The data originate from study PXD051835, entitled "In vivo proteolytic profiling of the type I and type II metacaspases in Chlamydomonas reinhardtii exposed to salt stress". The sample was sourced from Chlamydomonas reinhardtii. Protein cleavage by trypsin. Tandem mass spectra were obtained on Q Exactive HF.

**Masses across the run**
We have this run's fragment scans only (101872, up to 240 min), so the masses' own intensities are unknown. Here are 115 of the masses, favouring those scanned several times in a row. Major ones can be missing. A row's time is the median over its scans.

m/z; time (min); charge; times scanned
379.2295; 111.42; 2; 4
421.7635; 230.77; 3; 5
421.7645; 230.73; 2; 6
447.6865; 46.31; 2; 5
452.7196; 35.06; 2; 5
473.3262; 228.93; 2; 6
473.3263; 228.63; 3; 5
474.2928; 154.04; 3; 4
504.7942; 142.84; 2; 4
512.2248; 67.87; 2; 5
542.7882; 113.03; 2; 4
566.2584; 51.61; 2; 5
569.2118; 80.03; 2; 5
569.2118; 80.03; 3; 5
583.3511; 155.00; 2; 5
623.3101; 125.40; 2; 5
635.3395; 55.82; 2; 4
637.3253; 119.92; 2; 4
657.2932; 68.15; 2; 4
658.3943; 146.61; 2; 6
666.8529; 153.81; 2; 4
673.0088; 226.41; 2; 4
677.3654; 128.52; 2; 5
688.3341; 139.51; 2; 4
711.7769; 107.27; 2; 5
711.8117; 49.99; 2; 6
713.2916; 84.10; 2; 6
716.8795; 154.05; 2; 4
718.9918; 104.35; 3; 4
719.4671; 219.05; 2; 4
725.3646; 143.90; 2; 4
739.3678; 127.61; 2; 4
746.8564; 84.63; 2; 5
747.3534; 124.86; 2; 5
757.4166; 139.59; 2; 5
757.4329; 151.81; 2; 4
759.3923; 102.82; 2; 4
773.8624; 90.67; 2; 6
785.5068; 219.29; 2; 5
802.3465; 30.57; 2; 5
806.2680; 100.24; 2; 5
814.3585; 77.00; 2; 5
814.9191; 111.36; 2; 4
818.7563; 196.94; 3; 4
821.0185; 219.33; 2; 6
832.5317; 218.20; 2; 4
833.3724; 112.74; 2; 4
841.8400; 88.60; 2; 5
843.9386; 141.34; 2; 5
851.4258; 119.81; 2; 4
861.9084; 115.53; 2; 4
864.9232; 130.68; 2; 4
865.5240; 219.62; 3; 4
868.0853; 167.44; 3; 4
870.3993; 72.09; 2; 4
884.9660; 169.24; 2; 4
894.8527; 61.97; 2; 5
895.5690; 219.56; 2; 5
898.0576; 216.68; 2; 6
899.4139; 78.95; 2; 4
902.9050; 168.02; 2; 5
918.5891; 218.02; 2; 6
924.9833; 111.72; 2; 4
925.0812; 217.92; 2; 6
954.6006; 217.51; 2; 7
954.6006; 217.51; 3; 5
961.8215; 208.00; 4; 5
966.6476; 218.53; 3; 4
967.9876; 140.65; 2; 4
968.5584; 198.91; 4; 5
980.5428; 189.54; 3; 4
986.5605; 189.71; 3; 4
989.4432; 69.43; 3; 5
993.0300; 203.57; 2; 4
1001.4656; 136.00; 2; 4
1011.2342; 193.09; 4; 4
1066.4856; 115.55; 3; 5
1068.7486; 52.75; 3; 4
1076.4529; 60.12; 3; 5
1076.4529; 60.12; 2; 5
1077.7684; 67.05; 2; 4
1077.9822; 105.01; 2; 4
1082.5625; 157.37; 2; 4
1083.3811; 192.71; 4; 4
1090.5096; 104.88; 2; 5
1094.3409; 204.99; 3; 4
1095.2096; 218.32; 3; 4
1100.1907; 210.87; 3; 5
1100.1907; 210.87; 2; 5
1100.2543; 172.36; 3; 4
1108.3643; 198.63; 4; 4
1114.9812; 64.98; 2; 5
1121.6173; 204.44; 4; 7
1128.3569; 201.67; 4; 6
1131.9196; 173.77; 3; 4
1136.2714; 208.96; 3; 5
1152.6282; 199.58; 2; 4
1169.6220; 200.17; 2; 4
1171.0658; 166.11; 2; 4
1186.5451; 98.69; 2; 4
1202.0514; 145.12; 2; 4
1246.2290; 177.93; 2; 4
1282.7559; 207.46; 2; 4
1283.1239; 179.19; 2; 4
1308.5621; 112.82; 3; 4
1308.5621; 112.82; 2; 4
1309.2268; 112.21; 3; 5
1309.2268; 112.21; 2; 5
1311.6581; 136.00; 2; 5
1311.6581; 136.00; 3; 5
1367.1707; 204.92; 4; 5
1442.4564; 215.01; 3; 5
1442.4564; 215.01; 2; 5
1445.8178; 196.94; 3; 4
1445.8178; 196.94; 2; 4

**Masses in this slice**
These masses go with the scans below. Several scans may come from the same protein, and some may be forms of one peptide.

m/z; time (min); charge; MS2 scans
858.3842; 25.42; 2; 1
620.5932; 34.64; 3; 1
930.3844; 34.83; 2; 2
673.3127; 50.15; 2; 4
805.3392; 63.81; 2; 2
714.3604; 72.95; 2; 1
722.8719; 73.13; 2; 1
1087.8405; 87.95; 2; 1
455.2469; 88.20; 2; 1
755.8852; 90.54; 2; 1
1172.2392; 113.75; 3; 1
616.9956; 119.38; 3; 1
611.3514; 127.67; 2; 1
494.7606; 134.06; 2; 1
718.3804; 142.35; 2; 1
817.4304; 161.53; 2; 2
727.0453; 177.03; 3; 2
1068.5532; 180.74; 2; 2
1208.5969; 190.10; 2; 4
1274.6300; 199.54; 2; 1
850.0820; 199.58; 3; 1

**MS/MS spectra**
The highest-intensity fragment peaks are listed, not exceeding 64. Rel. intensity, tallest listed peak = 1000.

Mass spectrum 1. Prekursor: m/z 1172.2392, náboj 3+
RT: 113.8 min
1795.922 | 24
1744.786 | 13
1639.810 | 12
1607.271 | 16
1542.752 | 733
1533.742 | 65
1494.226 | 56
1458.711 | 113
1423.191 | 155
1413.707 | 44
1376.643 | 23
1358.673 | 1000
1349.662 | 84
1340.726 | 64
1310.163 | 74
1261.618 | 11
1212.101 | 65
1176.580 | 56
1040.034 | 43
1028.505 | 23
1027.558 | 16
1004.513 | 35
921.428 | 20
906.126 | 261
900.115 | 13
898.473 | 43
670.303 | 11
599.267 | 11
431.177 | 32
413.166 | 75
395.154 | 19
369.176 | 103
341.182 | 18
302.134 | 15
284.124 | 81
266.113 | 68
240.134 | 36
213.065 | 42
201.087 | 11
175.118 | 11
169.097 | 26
Annotated peaks:
| m/z | ion |
|---|---|
| 169.10 | int(PA) |
| 175.12 | y(1) |
| 201.09 | b(2) |
| 240.13 | int(PAA) |
| 284.12 | b(3)-H2O |
| 302.13 | b(3) |
| 369.18 | int(EPAA) |
| 413.17 | b(4)-H2O |
| 431.18 | b(4) |
| 599.27 | b(6) |
| 670.30 | b(7) |
| 898.47 | y(15)(2+) |
| 1004.51 | y(17)(2+) |
| 1027.56 | y(8) |
| 1040.03 | y(18)(2+) |
| 1176.58 | y(21)(2+) |
| 1212.10 | y(22)(2+) |
| 1261.62 | y(23)(2+) |
| 1310.16 | y(24)(2+) |
| 1340.73 | y(11) |
| 1349.66 | y(25)-H2O(2+) |
| 1358.67 | y(25)(2+) |
| 1423.19 | y(26)(2+) |
| 1458.71 | y(27)(2+) |
| 1494.23 | y(28)(2+) |
| 1533.74 | y(29)-H2O(2+) |
| 1542.75 | y(29)(2+) |
| 1607.27 | y(30)(2+) |
| 1639.81 | y(14) |
| 1795.92 | y(15) |
Plausible peptides:
  [Acetyl]-ASTEPAAEPPVAGSEAPDRPSDEAILQQQNQIR (prob. 99%)
Protein: Ubiquitin thioesterase (CHLRE_10g441500v5, A8IIC5)

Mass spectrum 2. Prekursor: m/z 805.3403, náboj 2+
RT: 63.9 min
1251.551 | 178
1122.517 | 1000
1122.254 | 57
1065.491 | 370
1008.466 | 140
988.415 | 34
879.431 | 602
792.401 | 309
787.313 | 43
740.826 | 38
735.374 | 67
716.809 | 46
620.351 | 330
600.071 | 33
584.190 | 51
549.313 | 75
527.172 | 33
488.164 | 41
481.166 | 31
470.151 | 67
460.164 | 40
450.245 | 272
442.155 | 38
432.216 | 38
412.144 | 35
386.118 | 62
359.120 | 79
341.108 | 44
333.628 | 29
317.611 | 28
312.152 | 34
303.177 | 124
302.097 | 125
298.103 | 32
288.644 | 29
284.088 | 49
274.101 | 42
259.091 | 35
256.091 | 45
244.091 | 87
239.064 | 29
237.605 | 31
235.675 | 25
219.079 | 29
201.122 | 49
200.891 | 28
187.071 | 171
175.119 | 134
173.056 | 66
Annotated peaks:
| m/z | ion |
|---|---|
| 173.06 | b(2) |
| 175.12 | y(1) |
| 187.07 | int(GE) |
| 244.09 | int(GEG) |
| 274.10 | a(3) |
| 284.09 | b(3)-H2O |
| 302.10 | b(3) |
| 303.18 | y(2) |
| 341.11 | b(4)-H2O |
| 359.12 | b(4) |
| 450.25 | y(3) |
| 460.16 | a(5) |
| 470.15 | b(5)-H2O |
| 488.16 | b(5) |
| 527.17 | b(6)-H2O |
| 549.31 | y(4) |
| 584.19 | b(7)-H2O |
| 620.35 | y(5) |
| 735.37 | y(6) |
| 792.40 | y(7) |
| 879.43 | y(8) |
| 1008.47 | y(9) |
| 1065.49 | y(10) |
| 1122.52 | y(11) |
| 1251.55 | y(12) |
Plausible peptides:
  N[Deamidated]GEGEGGESGDAVFQR (prob. 99%)
Protein: Protein-tyrosine sulfotransferase (CHLRE_09g390350v5, A0A2K3DDK1)

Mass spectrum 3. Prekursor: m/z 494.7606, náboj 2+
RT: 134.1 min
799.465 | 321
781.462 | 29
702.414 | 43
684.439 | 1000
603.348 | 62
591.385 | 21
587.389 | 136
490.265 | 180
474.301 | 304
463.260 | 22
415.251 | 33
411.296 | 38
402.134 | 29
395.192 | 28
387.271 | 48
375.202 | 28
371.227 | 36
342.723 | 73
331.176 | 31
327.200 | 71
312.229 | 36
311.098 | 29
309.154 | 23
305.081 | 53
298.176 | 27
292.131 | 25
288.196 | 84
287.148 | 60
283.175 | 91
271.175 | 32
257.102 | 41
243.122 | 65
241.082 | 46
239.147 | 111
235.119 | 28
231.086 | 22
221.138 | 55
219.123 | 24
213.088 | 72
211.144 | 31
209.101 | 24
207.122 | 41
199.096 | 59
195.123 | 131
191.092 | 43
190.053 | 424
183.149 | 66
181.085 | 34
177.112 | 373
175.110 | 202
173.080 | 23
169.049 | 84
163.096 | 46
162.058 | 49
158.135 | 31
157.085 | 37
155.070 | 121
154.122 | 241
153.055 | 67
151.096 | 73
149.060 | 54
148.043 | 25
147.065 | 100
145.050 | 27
Annotated peaks:
| m/z | ion |
|---|---|
| 162.06 | a(1) |
| 183.15 | int(PL-CO) |
| 190.05 | b(1) |
| 211.14 | int(PL) |
| 213.09 | int(DP) |
| 241.08 | b(2)-CH4SO |
| 271.18 | y(2)-NH3 |
| 298.18 | int(PLS) |
| 305.08 | b(2) |
| 342.72 | y(6)(2+) |
| 387.27 | y(3) |
| 402.13 | b(3) |
| 474.30 | y(4) |
| 587.39 | y(5) |
| 684.44 | y(6) |
| 781.46 | y(7)-H2O |
| 799.47 | y(7) |
Plausible peptides:
  [Acetyl]-M[Oxidation]DPLSVLR (prob. 99%)
Protein: Uncharacterized protein (CHLRE_02g104550v5, A0A2K3E2J1)

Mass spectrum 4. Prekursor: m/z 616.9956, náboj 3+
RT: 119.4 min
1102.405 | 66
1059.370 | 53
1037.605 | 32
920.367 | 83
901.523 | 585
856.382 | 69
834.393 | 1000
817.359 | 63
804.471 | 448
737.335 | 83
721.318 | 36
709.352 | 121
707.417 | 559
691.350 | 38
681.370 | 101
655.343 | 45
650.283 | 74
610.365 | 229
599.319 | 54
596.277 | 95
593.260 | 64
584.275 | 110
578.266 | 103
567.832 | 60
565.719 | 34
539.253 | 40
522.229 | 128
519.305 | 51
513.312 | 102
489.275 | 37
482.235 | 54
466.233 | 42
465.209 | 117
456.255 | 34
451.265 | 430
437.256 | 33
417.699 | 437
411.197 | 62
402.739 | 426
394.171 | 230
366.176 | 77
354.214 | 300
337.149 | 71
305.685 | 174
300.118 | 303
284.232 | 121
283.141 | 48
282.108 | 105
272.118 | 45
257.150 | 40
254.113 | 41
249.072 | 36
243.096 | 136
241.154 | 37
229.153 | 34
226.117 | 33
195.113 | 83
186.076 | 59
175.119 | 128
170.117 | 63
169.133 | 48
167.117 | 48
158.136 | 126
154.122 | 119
Annotated peaks:
| m/z | ion |
|---|---|
| 167.12 | int(PP-CO) |
| 175.12 | y(1) |
| 195.11 | int(PP) |
| 226.12 | int(GAP) |
| 283.14 | int(GAPG) |
| 305.69 | y(6)(2+) |
| 337.15 | b(4) |
| 354.21 | y(7)(2+) |
| 366.18 | a(5) |
| 394.17 | b(5) |
| 402.74 | y(8)(2+) |
| 411.20 | int(PGAGAG) |
| 451.27 | y(9)(2+) |
| 465.21 | b(6) |
| 513.31 | y(5) |
| 522.23 | b(7) |
| 610.37 | y(6) |
| 650.28 | b(9) |
| 707.42 | y(7) |
| 721.32 | b(10) |
| 804.47 | y(8) |
| 817.36 | b(12)-H2O |
| 901.52 | y(9) |
Plausible peptides:
  [Gln->pyro-Glu]-QGAPGAGAGAGGLPPPPPLAGR (prob. 99%)
Protein: SKI-interacting protein SKIP SNW domain-containing protein (CHLRE_01g051100v5, A0A2K3E831)

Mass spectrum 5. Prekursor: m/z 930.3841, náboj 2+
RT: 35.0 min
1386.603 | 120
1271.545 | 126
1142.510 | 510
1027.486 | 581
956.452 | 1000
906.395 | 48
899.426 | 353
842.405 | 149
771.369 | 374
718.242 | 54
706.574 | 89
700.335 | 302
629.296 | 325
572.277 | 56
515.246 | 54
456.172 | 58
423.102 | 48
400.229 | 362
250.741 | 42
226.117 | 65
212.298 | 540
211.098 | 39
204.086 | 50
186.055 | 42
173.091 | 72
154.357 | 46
Annotated peaks:
| m/z | ion |
|---|---|
| 173.09 | b(2) |
| 226.12 | b(3)-H2O |
| 400.23 | y(4) |
| 456.17 | b(5)-H2O |
| 515.25 | y(5) |
| 572.28 | y(6) |
| 629.30 | y(7) |
| 700.34 | y(8) |
| 718.24 | b(7) |
| 771.37 | y(9) |
| 842.41 | y(10) |
| 899.43 | y(11) |
| 956.45 | y(12) |
| 1027.49 | y(13) |
| 1142.51 | y(14) |
| 1271.55 | y(15) |
Plausible peptides:
  ATADDDEDAGGAAAGGDAGPR (prob. 99%)
Protein: SKI-interacting protein SKIP SNW domain-containing protein (CHLRE_01g051100v5, A0A2K3E831)

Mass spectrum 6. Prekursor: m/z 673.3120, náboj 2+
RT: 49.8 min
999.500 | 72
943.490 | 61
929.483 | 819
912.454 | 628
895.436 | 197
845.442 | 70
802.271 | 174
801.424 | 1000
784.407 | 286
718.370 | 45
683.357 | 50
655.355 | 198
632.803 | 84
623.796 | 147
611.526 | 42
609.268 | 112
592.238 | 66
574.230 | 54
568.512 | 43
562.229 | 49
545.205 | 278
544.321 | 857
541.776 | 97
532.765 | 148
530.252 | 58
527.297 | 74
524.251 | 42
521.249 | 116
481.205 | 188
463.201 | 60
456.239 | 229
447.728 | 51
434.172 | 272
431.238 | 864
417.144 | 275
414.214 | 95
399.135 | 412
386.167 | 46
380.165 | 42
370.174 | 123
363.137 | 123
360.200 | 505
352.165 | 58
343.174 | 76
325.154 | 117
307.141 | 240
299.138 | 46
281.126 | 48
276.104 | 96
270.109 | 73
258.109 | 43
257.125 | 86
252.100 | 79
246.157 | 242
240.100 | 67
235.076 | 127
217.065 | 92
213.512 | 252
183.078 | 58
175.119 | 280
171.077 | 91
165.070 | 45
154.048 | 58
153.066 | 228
Annotated peaks:
| m/z | ion |
|---|---|
| 175.12 | y(1) |
| 183.08 | b(2) |
| 217.07 | int(SM[Oxidation]-H2O) |
| 235.08 | int(SM[Oxidation]) |
| 240.10 | int(QE-H2O) |
| 246.16 | y(2) |
| 252.10 | b(3)-H2O |
| 257.13 | int(QQ) |
| 258.11 | int(QE) |
| 270.11 | b(3) |
| 276.10 | int(M[Oxidation]Q) |
| 343.17 | y(3)-NH3 |
| 360.20 | y(3) |
| 363.14 | int(SM[Oxidation]Q) |
| 386.17 | int(QQE) |
| 399.14 | b(4)-H2O |
| 414.21 | y(4)-NH3 |
| 417.14 | b(4) |
| 431.24 | y(4) |
| 434.17 | int(ASM[Oxidation]Q) |
| 456.24 | y(8)-H2O(2+) |
| 481.21 | b(5)-CH4SO |
| 527.30 | y(5)-NH3 |
| 530.25 | y(9)-NH3(2+) |
| 544.32 | y(5) |
| 545.21 | b(5) |
| 609.27 | b(6)-CH4SO |
| 655.36 | y(6)-H2O |
| 801.42 | y(7) |
| 912.45 | y(8)-NH3 |
| 929.48 | y(8) |
Plausible peptides:
  [Gln->pyro-Glu]-QASM[Oxidation]QQELANAR (prob. 99%)
Protein: Cilia- and flagella-associated protein 45 (CFAP45, A8I9E8)

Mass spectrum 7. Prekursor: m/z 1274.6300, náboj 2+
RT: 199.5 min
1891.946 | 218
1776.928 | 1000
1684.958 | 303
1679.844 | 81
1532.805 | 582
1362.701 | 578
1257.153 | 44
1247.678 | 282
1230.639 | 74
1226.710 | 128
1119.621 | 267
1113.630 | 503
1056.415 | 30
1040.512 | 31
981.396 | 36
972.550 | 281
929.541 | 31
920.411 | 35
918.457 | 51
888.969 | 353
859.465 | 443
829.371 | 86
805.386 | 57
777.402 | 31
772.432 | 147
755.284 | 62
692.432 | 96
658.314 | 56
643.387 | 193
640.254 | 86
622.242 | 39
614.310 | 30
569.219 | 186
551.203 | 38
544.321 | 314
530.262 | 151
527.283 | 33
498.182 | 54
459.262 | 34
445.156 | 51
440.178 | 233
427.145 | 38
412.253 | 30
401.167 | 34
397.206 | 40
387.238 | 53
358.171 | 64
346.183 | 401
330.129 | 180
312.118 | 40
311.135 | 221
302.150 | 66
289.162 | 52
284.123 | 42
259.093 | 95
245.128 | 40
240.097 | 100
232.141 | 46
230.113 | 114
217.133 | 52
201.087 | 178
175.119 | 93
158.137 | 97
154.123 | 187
Annotated peaks:
| m/z | ion |
|---|---|
| 175.12 | y(1) |
| 201.09 | int(AE) |
| 217.13 | int(PF-CO) |
| 232.14 | y(2) |
| 240.10 | b(2)-NH3 |
| 245.13 | int(PF) |
| 259.09 | int(EE) |
| 284.12 | int(ADP) |
| 289.16 | y(3) |
| 302.15 | int(PFG) |
| 311.14 | b(3)-NH3 |
| 312.12 | int(AEE-H2O) |
| 330.13 | int(AEE) |
| 346.18 | y(4) |
| 401.17 | int(AEEA) |
| 412.25 | int(VK[Butyryl]GG) |
| 440.18 | b(4)-NH3 |
| 445.16 | int(EEAD) |
| 530.26 | int(PFGLD) |
| 544.32 | y(5) |
| 569.22 | b(5)-NH3 |
| 640.25 | b(6)-NH3 |
| 643.39 | y(6) |
| 755.28 | b(7)-NH3 |
| 772.43 | y(7) |
| 859.47 | y(8) |
| 888.97 | y(16)(2+) |
| 972.55 | y(9) |
| 1119.62 | y(10) |
| 1230.64 | y(11)-NH3 |
| 1247.68 | y(11) |
| 1362.70 | y(12) |
| 1532.81 | y(14) |
| 1776.93 | y(16) |
| 1891.95 | y(17) |
Plausible peptides:
  QQAEEADPFGLDQFLSEVK[Butyryl]GGGR (prob. 90%)
Protein: SKI-interacting protein SKIP SNW domain-containing protein (CHLRE_01g051100v5, A0A2K3E831)

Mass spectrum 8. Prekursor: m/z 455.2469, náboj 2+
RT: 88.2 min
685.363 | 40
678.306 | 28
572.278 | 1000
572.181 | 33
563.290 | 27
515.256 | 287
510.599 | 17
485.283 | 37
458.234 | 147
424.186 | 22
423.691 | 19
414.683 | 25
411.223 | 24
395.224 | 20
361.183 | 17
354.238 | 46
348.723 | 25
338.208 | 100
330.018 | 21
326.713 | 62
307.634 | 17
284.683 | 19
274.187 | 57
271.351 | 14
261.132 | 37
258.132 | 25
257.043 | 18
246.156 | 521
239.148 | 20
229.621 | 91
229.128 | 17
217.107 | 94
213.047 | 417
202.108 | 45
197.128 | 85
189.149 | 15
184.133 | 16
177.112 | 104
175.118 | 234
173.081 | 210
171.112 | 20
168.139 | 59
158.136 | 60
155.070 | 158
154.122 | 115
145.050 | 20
Annotated peaks:
| m/z | ion |
|---|---|
| 171.11 | int(LG) |
| 175.12 | y(1) |
| 197.13 | a(2) |
| 229.13 | y(2)-NH3 |
| 229.62 | y(4)(2+) |
| 246.16 | y(2) |
| 258.13 | y(5)(2+) |
| 338.21 | b(3) |
| 361.18 | y(3) |
| 395.22 | b(4) |
| 458.23 | y(4) |
| 515.26 | y(5) |
| 572.28 | y(6) |
| 685.36 | y(7) |
Plausible peptides:
  [Gln->pyro-Glu]-QLLGGPDAR (prob. 90%)
Protein: Uncharacterized protein (CHLRE_05g248100v5, A0A2K3DS08)

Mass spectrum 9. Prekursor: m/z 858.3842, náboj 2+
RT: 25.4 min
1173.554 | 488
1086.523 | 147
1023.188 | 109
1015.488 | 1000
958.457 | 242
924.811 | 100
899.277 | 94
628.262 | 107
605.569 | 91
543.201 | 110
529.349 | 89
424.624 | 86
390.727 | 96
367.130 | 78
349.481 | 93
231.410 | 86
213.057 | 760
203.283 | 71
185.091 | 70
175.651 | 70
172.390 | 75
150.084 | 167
Annotated peaks:
| m/z | ion |
|---|---|
| 185.09 | a(2) |
| 543.20 | b(6) |
| 958.46 | y(11) |
| 1015.49 | y(12) |
| 1086.52 | y(13) |
| 1173.55 | y(14) |
Plausible peptides:
  DPDGGTSAGGGGGGTAQTPR (prob. 60%)
Protein: VASt domain-containing protein (CHLRE_16g664050v5, A0A2K3CTR2), if the peptide is right

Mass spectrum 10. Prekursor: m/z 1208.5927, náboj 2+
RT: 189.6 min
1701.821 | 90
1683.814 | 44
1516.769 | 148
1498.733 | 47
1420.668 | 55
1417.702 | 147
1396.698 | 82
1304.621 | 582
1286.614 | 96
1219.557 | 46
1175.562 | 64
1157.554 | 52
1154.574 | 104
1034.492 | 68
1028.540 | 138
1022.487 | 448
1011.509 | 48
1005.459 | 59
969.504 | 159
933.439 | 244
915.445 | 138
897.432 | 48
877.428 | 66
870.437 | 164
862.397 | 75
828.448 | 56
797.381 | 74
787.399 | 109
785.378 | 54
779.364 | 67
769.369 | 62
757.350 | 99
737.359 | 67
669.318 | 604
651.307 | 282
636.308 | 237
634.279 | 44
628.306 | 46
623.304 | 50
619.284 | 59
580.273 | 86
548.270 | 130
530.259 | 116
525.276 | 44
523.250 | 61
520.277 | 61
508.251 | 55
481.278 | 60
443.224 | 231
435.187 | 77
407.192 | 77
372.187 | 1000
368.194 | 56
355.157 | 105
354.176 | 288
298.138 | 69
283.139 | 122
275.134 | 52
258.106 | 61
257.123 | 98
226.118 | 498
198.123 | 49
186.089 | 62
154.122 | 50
Annotated peaks:
| m/z | ion |
|---|---|
| 257.12 | int(AGQ) |
| 258.11 | int(EAG) |
| 368.19 | int(PAAQ) |
| 407.19 | a(4) |
| 435.19 | b(4) |
| 481.28 | int(PAAQI) |
| 520.28 | a(5) |
| 530.26 | b(5)-H2O |
| 548.27 | b(5) |
| 787.40 | b(8) |
| 1011.51 | b(10)-NH3 |
| 1028.54 | b(10) |
| 1157.55 | b(11)-H2O |
| 1286.61 | b(12)-H2O |
| 1304.62 | b(12) |
| 1417.70 | b(13) |
| 1516.77 | b(14) |
Plausible peptides:
  TEGFLPAAQIM[Oxidation]EIVGQIEAGQTP (prob. 90%)
Protein: Uncharacterized protein (CHLRE_02g142800v5, A8J0Q8)

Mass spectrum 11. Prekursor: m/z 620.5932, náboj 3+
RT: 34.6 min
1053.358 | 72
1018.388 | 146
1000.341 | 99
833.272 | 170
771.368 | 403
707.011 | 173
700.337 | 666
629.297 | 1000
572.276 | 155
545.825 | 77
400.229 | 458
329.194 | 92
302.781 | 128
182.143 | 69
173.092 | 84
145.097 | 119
The same neutral mass as scan 5, at another charge and at about the same time. The peaks in common include scan 5's b(2), y(4), y(6), y(7), y(8) and y(9).
Annotated peaks:
| m/z | ion |
|---|---|
| 145.10 | a(2) |
| 173.09 | b(2) |
| 329.19 | y(3) |
| 400.23 | y(4) |
| 572.28 | y(6) |
| 629.30 | y(7) |
| 700.34 | y(8) |
| 771.37 | y(9) |
| 833.27 | b(8) |
| 1000.34 | b(11)-H2O |
Plausible peptides:
  ATADDDEDAGGAAAGGDAGPR (prob. 90%)
Protein: SKI-interacting protein SKIP SNW domain-containing protein (CHLRE_01g051100v5, A0A2K3E831)

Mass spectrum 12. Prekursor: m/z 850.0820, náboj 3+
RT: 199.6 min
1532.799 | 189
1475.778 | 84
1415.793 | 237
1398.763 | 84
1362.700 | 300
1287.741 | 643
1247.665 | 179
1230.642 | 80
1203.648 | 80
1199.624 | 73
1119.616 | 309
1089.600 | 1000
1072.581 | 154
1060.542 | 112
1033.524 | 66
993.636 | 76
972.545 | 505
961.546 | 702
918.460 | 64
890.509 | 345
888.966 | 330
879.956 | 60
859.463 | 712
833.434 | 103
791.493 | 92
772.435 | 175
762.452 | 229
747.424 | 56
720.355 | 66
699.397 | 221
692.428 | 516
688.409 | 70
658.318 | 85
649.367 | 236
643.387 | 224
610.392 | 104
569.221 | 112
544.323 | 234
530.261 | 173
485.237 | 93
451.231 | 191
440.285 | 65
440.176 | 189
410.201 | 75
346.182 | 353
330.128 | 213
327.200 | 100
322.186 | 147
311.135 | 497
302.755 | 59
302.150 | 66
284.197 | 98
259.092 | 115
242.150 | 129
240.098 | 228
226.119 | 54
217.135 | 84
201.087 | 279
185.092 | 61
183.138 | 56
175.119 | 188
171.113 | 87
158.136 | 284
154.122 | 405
Same neutral mass as scan 7, in a different charge state and at about the same time. Shared peaks include that scan's y(7), y(8), y(9), y(10), y(11), y(12), y(14) and y(16)(2+).
Annotated peaks:
| m/z | ion |
|---|---|
| 175.12 | y(1) |
| 240.10 | b(2)-NH3 |
| 302.15 | int(PFG) |
| 311.14 | b(3)-NH3 |
| 330.13 | int(AEE) |
| 346.18 | y(4) |
| 440.18 | b(4)-NH3 |
| 530.26 | int(PFGLD) |
| 544.32 | y(5) |
| 569.22 | b(5)-NH3 |
| 643.39 | y(6) |
| 658.32 | int(PFGLDQ) |
| 772.44 | y(7) |
| 859.46 | y(8) |
| 879.96 | y(16)-H2O(2+) |
| 888.97 | y(16)(2+) |
| 972.55 | y(9) |
| 1119.62 | y(10) |
| 1230.64 | y(11)-NH3 |
| 1247.67 | y(11) |
| 1362.70 | y(12) |
| 1475.78 | y(13) |
| 1532.80 | y(14) |
Plausible peptides:
  QQAEEADPFGLDQFLSEVK[Butyryl]GGGR (prob. 90%)
Protein: SKI-interacting protein SKIP SNW domain-containing protein (CHLRE_01g051100v5, A0A2K3E831)

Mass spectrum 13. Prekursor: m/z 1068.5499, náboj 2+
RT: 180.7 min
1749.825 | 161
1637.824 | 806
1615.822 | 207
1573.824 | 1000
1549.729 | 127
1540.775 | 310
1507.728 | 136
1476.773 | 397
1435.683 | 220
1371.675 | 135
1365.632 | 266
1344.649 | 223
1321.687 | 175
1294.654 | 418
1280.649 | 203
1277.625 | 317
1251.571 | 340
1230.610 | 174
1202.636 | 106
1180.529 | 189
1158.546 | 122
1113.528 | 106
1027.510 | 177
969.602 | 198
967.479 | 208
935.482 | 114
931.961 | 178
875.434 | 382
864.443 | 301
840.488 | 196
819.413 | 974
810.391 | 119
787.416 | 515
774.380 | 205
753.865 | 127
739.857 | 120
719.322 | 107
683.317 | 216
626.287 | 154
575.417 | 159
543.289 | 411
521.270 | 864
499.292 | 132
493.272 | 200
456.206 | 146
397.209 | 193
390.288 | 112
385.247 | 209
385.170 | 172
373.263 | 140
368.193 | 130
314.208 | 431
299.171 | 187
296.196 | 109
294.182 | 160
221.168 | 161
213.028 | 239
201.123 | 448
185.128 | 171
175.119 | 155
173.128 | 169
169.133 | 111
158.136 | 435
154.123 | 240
Annotated peaks:
| m/z | ion |
|---|---|
| 173.13 | a(2) |
| 185.13 | y(2)-H2O |
| 201.12 | b(2) |
| 294.18 | int(PPV) |
| 296.20 | b(3)-H2O |
| 299.17 | int(IAN) |
| 314.21 | b(3) |
| 385.25 | b(4) |
| 499.29 | b(5) |
| 864.44 | y(9) |
| 1027.51 | y(10) |
| 1280.65 | y(13)-CH4SO |
| 1344.65 | y(13) |
| 1476.77 | y(15)-CH4SO |
| 1540.78 | y(15) |
| 1573.82 | y(16)-CH4SO |
| 1637.82 | y(16) |
Plausible peptides:
  SLIANPPVGM[Oxidation]IYPSAEALAAL with a sodium ion in place of a proton (+21.982 Da); the site is not settled (prob. 40%)
Protein: EF-Hand domain-containing thioredoxin (CHLREDRAFT_205510, A0ABF7PHG1), if the peptide is right

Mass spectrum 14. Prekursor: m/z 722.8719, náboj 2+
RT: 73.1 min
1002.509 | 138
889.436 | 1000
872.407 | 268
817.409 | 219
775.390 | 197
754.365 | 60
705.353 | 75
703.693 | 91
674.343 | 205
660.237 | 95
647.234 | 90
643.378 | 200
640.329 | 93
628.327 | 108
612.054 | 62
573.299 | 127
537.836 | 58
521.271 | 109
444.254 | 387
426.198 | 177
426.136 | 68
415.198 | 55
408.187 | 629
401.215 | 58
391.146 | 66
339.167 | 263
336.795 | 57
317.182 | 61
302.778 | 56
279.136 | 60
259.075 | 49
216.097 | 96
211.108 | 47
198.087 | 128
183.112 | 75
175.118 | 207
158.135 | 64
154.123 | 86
Annotated peaks:
| m/z | ion |
|---|---|
| 175.12 | y(1) |
| 198.09 | int(QS-H2O) |
| 211.11 | b(2)-NH3 |
| 216.10 | int(QS) |
| 339.17 | b(3)-NH3 |
| 426.20 | b(4)-NH3 |
| 444.25 | y(4) |
| 573.30 | y(5) |
| 674.34 | y(6) |
| 754.37 | b(7)-NH3 |
| 775.39 | y(7) |
| 872.41 | y(8)-NH3 |
| 889.44 | y(8) |
| 1002.51 | y(9) |
Plausible peptides:
  QVQSINTTEPTAR (prob. 99%)
Protein: Uncharacterized protein (CHLRE_12g517050v5, A8J6A9)

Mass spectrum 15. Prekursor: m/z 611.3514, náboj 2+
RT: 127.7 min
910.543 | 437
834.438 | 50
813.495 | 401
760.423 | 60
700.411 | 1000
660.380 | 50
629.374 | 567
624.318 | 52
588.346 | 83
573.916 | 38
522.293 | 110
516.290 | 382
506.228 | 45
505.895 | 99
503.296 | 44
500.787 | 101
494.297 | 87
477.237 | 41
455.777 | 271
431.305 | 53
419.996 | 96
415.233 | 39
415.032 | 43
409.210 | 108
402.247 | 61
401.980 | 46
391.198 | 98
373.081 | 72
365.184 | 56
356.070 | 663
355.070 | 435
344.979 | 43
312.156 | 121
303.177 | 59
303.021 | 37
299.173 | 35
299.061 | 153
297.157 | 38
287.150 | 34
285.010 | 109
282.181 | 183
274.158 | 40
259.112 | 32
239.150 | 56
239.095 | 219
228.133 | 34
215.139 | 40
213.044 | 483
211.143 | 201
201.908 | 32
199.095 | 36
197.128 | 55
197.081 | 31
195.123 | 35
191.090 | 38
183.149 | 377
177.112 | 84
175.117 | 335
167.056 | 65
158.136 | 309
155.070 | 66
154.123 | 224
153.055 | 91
Annotated peaks:
| m/z | ion |
|---|---|
| 175.12 | y(1) |
| 183.15 | int(PL-CO) |
| 211.14 | int(PL) |
| 228.13 | int(LN) |
| 282.18 | int(PLA) |
| 299.17 | int(ALN) |
| 303.18 | y(2) |
| 312.16 | b(3) |
| 391.20 | b(4)-H2O |
| 402.25 | y(3) |
| 409.21 | b(4) |
| 455.78 | y(8)(2+) |
| 494.30 | a(5) |
| 516.29 | y(4) |
| 522.29 | b(5) |
| 629.37 | y(5) |
| 700.41 | y(6) |
| 813.50 | y(7) |
| 910.54 | y(8) |
Plausible peptides:
  [Gln->pyro-Glu]-QVTPLALNVQR (prob. 99%)
Protein: IC97/Casc1 N-terminal domain-containing protein (CHLRE_14g631200v5, A0A2K3CYR5)

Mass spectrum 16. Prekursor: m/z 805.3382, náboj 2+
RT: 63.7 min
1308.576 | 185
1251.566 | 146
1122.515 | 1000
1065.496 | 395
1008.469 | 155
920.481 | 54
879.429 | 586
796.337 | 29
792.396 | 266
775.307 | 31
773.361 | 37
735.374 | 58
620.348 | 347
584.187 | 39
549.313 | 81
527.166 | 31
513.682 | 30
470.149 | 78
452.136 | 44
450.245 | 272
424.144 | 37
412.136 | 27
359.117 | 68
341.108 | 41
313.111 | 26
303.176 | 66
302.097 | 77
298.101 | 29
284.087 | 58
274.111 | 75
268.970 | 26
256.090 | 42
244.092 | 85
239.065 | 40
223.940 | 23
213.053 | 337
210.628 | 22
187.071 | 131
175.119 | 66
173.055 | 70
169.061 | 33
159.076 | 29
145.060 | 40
The same precursor as scan 2 and at about the same time. The peaks in common include that scan's y(5), y(6), y(7), y(8), y(9), y(10), y(11) and y(12).
Annotated peaks:
| m/z | ion |
|---|---|
| 145.06 | a(2) |
| 159.08 | int(GE-CO) |
| 169.06 | int(GE-H2O) |
| 173.06 | b(2) |
| 175.12 | y(1) |
| 187.07 | int(GE) |
| 244.09 | int(GEG) |
| 284.09 | b(3)-H2O |
| 302.10 | b(3) |
| 303.18 | y(2) |
| 341.11 | b(4)-H2O |
| 359.12 | b(4) |
| 450.25 | y(3) |
| 470.15 | b(5)-H2O |
| 527.17 | b(6)-H2O |
| 549.31 | y(4) |
| 584.19 | b(7)-H2O |
| 620.35 | y(5) |
| 735.37 | y(6) |
| 792.40 | y(7) |
| 796.34 | p-H2O(2+) |
| 879.43 | y(8) |
| 1008.47 | y(9) |
| 1065.50 | y(10) |
| 1122.52 | y(11) |
| 1251.57 | y(12) |
| 1308.58 | y(13) |
Plausible peptides:
  N[Deamidated]GEGEGGESGDAVFQR (prob. 99%)
Protein: Protein-tyrosine sulfotransferase (CHLRE_09g390350v5, A0A2K3DDK1)

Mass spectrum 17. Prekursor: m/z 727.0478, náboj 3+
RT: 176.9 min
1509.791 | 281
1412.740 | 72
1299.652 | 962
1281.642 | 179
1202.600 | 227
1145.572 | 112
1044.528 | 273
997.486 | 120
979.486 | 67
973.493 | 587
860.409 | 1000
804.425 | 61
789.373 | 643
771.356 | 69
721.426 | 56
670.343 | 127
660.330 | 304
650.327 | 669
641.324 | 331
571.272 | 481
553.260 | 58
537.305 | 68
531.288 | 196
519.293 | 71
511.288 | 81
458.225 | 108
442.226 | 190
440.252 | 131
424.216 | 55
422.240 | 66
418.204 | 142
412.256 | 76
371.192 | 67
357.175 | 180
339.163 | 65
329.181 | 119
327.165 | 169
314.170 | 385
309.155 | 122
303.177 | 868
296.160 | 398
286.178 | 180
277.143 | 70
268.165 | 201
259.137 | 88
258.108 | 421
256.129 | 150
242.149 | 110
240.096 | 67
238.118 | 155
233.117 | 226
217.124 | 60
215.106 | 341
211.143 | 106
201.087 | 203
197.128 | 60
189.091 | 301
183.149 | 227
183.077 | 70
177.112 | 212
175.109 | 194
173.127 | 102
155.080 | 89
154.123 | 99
Annotated peaks:
| m/z | ion |
|---|---|
| 155.08 | int(PG) |
| 183.08 | b(2)-H2O |
| 183.15 | int(PL-CO) |
| 197.13 | int(VP) |
| 201.09 | b(2) |
| 211.14 | int(PL) |
| 238.12 | int(PGT-H2O) |
| 240.10 | int(QE-H2O) |
| 242.15 | int(LQ) |
| 256.13 | int(PGT) |
| 258.11 | int(QE) |
| 268.17 | int(LPG) |
| 286.18 | a(3) |
| 296.16 | b(3)-H2O |
| 303.18 | y(2) |
| 314.17 | b(3) |
| 327.17 | int(PGTA) |
| 329.18 | int(SLQ) |
| 357.18 | int(QEV) |
| 371.19 | int(LQE) |
| 418.20 | y(3) |
| 424.22 | b(4)-H2O |
| 440.25 | int(PGTAL) |
| 442.23 | b(4) |
| 458.23 | int(SLQE) |
| 511.29 | int(PGTALA) |
| 531.29 | y(4) |
| 537.31 | int(PLPGTA) |
| 553.26 | b(5)-H2O |
| 571.27 | b(5) |
| 641.32 | y(12)-H2O(2+) |
| 650.33 | y(12)(2+) |
| 660.33 | y(5) |
| 670.34 | b(6) |
| 771.36 | y(6)-H2O |
| 789.37 | y(6) |
| 860.41 | y(7) |
| 973.49 | y(8) |
| 1044.53 | y(9) |
| 1145.57 | y(10) |
| 1202.60 | y(11) |
| 1281.64 | y(12)-H2O |
| 1299.65 | y(12) |
| 1412.74 | y(13) |
| 1509.79 | y(14) |
Plausible peptides:
  [Acetyl]-ASLQEVPLPGTALAEELDQR (prob. 99%)
Protein: U6 snRNA-associated Sm-like protein LSm1 (LSM1, A8IVB1)

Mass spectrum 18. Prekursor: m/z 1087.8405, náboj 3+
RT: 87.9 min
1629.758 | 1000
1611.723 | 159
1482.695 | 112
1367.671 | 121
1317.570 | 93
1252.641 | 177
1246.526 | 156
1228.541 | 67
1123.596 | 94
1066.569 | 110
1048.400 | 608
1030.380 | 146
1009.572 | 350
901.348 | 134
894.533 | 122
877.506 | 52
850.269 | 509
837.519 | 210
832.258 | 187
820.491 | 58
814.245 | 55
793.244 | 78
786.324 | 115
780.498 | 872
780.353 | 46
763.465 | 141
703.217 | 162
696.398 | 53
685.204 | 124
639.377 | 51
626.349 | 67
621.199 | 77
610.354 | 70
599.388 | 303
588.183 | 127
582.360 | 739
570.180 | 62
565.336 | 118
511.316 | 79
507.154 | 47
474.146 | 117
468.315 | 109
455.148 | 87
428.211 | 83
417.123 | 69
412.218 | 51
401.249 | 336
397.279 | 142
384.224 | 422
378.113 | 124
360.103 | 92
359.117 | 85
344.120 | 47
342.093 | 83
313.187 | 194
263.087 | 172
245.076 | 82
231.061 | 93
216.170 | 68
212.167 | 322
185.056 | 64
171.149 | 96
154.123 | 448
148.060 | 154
Annotated peaks: no ion series assigned
Plausible peptides: no confident match

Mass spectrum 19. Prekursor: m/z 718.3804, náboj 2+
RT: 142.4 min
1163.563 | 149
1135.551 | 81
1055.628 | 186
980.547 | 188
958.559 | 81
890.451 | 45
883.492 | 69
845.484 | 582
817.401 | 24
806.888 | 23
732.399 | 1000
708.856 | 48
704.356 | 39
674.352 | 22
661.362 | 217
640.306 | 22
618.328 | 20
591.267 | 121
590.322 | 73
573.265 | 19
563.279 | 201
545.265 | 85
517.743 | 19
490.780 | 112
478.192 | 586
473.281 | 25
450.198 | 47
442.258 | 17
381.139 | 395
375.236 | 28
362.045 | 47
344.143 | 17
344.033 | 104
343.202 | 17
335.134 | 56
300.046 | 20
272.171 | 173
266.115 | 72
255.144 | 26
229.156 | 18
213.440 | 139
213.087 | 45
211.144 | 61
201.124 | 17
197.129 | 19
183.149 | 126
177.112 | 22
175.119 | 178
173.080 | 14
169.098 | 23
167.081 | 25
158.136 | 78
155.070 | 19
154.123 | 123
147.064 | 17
Annotated peaks:
| m/z | ion |
|---|---|
| 175.12 | y(1) |
| 183.15 | int(PL-CO) |
| 201.12 | int(SL) |
| 211.14 | int(PL) |
| 213.09 | int(PD) |
| 266.12 | b(3) |
| 375.24 | y(3) |
| 381.14 | b(4) |
| 450.20 | a(5) |
| 478.19 | b(5) |
| 563.28 | a(6) |
| 573.27 | b(6)-H2O |
| 590.32 | y(5) |
| 591.27 | b(6) |
| 661.36 | y(6) |
| 704.36 | b(7) |
| 732.40 | y(7) |
| 845.48 | y(8) |
| 958.56 | y(9) |
| 1055.63 | y(10) |
Plausible peptides:
  [Gln->pyro-Glu]-QGPDPLIAASQSLR (prob. 99%)
Protein: Uncharacterized protein (CHLRE_11g469300v5, A0A2K3D877)

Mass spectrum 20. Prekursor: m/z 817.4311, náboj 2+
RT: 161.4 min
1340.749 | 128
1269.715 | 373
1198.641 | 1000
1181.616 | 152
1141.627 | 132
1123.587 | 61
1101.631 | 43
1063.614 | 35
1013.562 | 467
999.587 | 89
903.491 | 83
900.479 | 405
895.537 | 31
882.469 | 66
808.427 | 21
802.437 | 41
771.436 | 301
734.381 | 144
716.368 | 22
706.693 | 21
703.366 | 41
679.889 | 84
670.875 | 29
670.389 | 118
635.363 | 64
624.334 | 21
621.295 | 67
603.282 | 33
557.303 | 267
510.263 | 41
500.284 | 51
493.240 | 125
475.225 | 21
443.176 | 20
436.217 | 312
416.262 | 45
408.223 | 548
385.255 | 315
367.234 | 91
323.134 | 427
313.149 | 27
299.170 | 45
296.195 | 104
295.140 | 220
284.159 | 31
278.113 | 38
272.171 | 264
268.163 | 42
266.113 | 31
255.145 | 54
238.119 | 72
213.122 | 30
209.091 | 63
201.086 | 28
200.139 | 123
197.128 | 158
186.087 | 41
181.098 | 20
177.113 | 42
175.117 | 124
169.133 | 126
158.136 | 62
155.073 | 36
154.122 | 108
Annotated peaks:
| m/z | ion |
|---|---|
| 175.12 | y(1) |
| 181.10 | a(2) |
| 186.09 | int(GQ) |
| 209.09 | b(2) |
| 238.12 | a(3) |
| 255.15 | y(2)-NH3 |
| 266.11 | b(3) |
| 272.17 | y(2) |
| 295.14 | a(4) |
| 299.17 | int(IGQ) |
| 323.13 | b(4) |
| 385.26 | y(3) |
| 408.22 | a(5) |
| 436.22 | b(5) |
| 475.23 | b(6)-H2O |
| 493.24 | b(6) |
| 500.28 | y(4) |
| 510.26 | int(PGGIGQ) |
| 557.30 | y(5) |
| 603.28 | b(7)-H2O |
| 621.30 | b(7) |
| 670.39 | y(6) |
| 716.37 | b(8)-H2O |
| 734.38 | b(8) |
| 771.44 | y(7) |
| 808.43 | p-H2O(2+) |
| 882.47 | y(8)-H2O |
| 900.48 | y(8) |
| 1013.56 | y(9) |
| 1141.63 | y(10) |
| 1181.62 | y(11)-NH3 |
| 1198.64 | y(11) |
Plausible peptides:
  [Gln->pyro-Glu]-QPGGIGQLETLGDLPR (prob. 99%)
Protein: Protein-tyrosine sulfotransferase (CHLRE_09g390350v5, A0A2K3DDK1)

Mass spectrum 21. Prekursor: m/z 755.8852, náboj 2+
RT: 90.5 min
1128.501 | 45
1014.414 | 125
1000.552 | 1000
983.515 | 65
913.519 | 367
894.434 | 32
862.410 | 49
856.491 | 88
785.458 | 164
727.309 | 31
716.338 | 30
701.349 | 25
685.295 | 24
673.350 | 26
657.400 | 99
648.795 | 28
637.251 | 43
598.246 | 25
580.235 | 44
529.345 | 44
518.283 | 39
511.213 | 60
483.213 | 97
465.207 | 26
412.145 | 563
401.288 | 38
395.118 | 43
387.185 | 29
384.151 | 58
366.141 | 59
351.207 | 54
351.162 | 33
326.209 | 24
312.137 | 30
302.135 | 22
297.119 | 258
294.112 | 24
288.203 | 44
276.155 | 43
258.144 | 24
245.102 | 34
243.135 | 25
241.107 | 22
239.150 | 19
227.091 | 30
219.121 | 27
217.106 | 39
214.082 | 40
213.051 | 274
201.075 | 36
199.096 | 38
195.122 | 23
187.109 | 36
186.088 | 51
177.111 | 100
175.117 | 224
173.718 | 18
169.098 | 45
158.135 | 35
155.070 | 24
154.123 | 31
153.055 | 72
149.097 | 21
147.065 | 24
Annotated peaks:
| m/z | ion |
|---|---|
| 169.10 | int(VS-H2O) |
| 175.12 | y(1) |
| 186.09 | int(GQ) |
| 187.11 | int(VS) |
| 288.20 | y(2) |
| 297.12 | b(3) |
| 302.14 | int(DVS) |
| 384.15 | a(4) |
| 395.12 | b(4)-NH3 |
| 401.29 | y(3) |
| 412.15 | b(4) |
| 511.21 | b(5) |
| 529.35 | y(4) |
| 580.24 | b(6)-H2O |
| 598.25 | b(6) |
| 637.25 | b(7)-H2O |
| 657.40 | y(5) |
| 785.46 | y(6) |
| 856.49 | y(7) |
| 913.52 | y(8) |
| 983.52 | y(9)-NH3 |
| 1000.55 | y(9) |
Plausible peptides:
  [Gln->pyro-Glu]-QGQDVSGAQQQLLR (prob. 99%)
Protein: Telomere length regulation protein conserved domain-containing protein (CHLRE_03g186550v5, A0A2K3DY29)

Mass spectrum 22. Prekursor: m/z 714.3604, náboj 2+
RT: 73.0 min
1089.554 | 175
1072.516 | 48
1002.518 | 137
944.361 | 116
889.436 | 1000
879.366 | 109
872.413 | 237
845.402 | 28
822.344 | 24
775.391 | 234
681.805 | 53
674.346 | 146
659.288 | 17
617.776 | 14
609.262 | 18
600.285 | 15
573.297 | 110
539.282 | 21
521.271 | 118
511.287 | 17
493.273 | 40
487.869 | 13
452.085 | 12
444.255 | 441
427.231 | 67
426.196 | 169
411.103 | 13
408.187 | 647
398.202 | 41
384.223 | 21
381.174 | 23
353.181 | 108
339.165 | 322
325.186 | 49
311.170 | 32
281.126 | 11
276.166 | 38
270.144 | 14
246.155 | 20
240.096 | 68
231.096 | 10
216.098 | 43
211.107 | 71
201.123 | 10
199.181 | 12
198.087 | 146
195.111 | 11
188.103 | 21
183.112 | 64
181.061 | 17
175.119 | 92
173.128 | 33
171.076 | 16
Relative to scan 14, the neutral mass is about 17.02 Da lighter. Recurring here: scan 14's y(1), y(4), y(5), y(6), y(7), y(8) and y(9).
Annotated peaks:
| m/z | ion |
|---|---|
| 173.13 | int(SI-CO) |
| 175.12 | y(1) |
| 183.11 | a(2) |
| 188.10 | int(QS-CO) |
| 198.09 | int(QS-H2O) |
| 201.12 | int(SI) |
| 211.11 | b(2) |
| 216.10 | int(QS) |
| 231.10 | int(TE) |
| 246.16 | y(2) |
| 270.14 | int(PTA) |
| 311.17 | a(3) |
| 339.17 | b(3) |
| 398.20 | a(4) |
| 408.19 | b(4)-H2O |
| 426.20 | b(4) |
| 427.23 | y(4)-NH3 |
| 444.26 | y(4) |
| 511.29 | a(5) |
| 521.27 | b(5)-H2O |
| 539.28 | b(5) |
| 573.30 | y(5) |
| 674.35 | y(6) |
| 775.39 | y(7) |
| 872.41 | y(8)-NH3 |
| 889.44 | y(8) |
| 1002.52 | y(9) |
| 1072.52 | y(10)-NH3 |
| 1089.55 | y(10) |
Plausible peptides:
  [Gln->pyro-Glu]-QVQSINTTEPTAR (prob. 99%)
Protein: Uncharacterized protein (CHLRE_12g517050v5, A8J6A9)

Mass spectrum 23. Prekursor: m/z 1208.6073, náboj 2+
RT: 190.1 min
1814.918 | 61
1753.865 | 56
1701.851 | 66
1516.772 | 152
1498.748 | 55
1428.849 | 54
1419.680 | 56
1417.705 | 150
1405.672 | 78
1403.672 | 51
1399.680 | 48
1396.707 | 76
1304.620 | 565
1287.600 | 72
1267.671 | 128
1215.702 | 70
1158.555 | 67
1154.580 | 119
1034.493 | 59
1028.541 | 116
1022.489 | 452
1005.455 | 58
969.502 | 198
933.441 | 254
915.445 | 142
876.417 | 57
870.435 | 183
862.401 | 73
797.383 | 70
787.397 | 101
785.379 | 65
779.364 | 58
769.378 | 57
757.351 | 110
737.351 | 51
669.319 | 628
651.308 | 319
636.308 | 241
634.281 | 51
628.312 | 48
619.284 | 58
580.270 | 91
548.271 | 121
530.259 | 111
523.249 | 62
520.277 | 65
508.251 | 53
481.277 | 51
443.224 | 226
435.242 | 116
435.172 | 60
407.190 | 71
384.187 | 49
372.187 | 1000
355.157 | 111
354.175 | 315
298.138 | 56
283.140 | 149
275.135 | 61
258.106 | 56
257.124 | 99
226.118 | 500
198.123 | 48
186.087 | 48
The same precursor as scan 10 and at about the same time. Recurring here: that scan's b(5), b(8), b(10), b(12), b(13) and b(14).
Annotated peaks:
| m/z | ion |
|---|---|
| 257.12 | int(AGQ) |
| 258.11 | int(EAG) |
| 384.19 | y(4)-H2O |
| 481.28 | int(PAAQI) |
| 520.28 | a(5) |
| 530.26 | b(5)-H2O |
| 548.27 | b(5) |
| 628.31 | int(PAAQIM[Oxidation]) |
| 787.40 | b(8) |
| 1028.54 | b(10) |
| 1158.56 | b(11)-NH3 |
| 1287.60 | b(12)-NH3 |
| 1304.62 | b(12) |
| 1399.68 | b(13)-H2O |
| 1417.71 | b(13) |
| 1498.75 | b(14)-H2O |
| 1516.77 | b(14) |
| 1701.85 | b(16) |
| 1753.87 | y(17)-H2O |
Plausible peptides:
  TEGFLPAAQIM[Oxidation]EIVGQIEAGQTP (prob. 90%)
Protein: Uncharacterized protein (CHLRE_02g142800v5, A8J0Q8)

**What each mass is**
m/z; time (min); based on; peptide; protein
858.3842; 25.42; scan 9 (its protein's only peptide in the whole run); DPDGGTSAGGGGGGTAQTPR (uncertain); VASt domain-containing protein (A0A2K3CTR2), if the peptide is right (rests on one peptide)
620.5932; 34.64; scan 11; ATADDDEDAGGAAAGGDAGPR; SKI-interacting protein SKIP SNW domain-containing protein (A0A2K3E831)
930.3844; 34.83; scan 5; ATADDDEDAGGAAAGGDAGPR; SKI-interacting protein SKIP SNW domain-containing protein (A0A2K3E831)
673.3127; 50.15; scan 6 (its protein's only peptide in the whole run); [Gln->pyro-Glu]-QASM[Oxidation]QQELANAR; CFAP45 (rests on one peptide)
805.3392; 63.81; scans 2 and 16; N[Deamidated]GEGEGGESGDAVFQR; Protein-tyrosine sulfotransferase (A0A2K3DDK1)
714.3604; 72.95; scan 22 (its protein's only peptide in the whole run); [Gln->pyro-Glu]-QVQSINTTEPTAR; Uncharacterized protein (A8J6A9) (rests on one peptide)
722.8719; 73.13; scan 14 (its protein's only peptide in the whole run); QVQSINTTEPTAR; Uncharacterized protein (A8J6A9) (rests on one peptide)
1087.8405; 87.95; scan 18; unknown; -
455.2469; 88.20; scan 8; [Gln->pyro-Glu]-QLLGGPDAR; Uncharacterized protein (A0A2K3DS08)
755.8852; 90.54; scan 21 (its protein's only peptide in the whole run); [Gln->pyro-Glu]-QGQDVSGAQQQLLR; Telomere length regulation protein conserved domain-containing protein (A0A2K3DY29) (rests on one peptide)
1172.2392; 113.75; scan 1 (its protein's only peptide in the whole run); [Acetyl]-ASTEPAAEPPVAGSEAPDRPSDEAILQQQNQIR; Ubiquitin thioesterase (A8IIC5) (rests on one peptide)
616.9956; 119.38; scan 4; [Gln->pyro-Glu]-QGAPGAGAGAGGLPPPPPLAGR; SKI-interacting protein SKIP SNW domain-containing protein (A0A2K3E831)
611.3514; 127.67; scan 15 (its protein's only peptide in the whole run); [Gln->pyro-Glu]-QVTPLALNVQR; IC97/Casc1 N-terminal domain-containing protein (A0A2K3CYR5) (rests on one peptide)
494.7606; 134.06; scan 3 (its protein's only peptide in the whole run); [Acetyl]-M[Oxidation]DPLSVLR; Uncharacterized protein (A0A2K3E2J1) (rests on one peptide)
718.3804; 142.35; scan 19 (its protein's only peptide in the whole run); [Gln->pyro-Glu]-QGPDPLIAASQSLR; Uncharacterized protein (A0A2K3D877) (rests on one peptide)
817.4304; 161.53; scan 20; [Gln->pyro-Glu]-QPGGIGQLETLGDLPR; Protein-tyrosine sulfotransferase (A0A2K3DDK1)
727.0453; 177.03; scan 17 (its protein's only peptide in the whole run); [Acetyl]-ASLQEVPLPGTALAEELDQR; LSM1 (rests on one peptide)
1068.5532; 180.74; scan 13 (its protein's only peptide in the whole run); SLIANPPVGM[Oxidation]IYPSAEALAAL + a sodium ion in place of a proton (+21.982 Da) (site open) (only a guess); EF-Hand domain-containing thioredoxin (A0ABF7PHG1), if the peptide is right (rests on one peptide)
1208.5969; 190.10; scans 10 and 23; TEGFLPAAQIM[Oxidation]EIVGQIEAGQTP; Uncharacterized protein (A8J0Q8)
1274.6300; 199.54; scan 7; QQAEEADPFGLDQFLSEVK[Butyryl]GGGR; SKI-interacting protein SKIP SNW domain-containing protein (A0A2K3E831)
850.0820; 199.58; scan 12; QQAEEADPFGLDQFLSEVK[Butyryl]GGGR; SKI-interacting protein SKIP SNW domain-containing protein (A0A2K3E831)

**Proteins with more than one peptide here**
- Scans 2, 16 and 20: 2 peptides of Protein-tyrosine sulfotransferase (CHLRE_09g390350v5, A0A2K3DDK1). These scans cover residues 185-200 and 301-316 of its 676 residues.
- Scans 4, 5, 7, 11 and 12: 3 peptides of SKI-interacting protein SKIP SNW domain-containing protein (CHLRE_01g051100v5, A0A2K3E831). These scans cover residues 329-350, 560-580 and 614-636 of its 684 residues.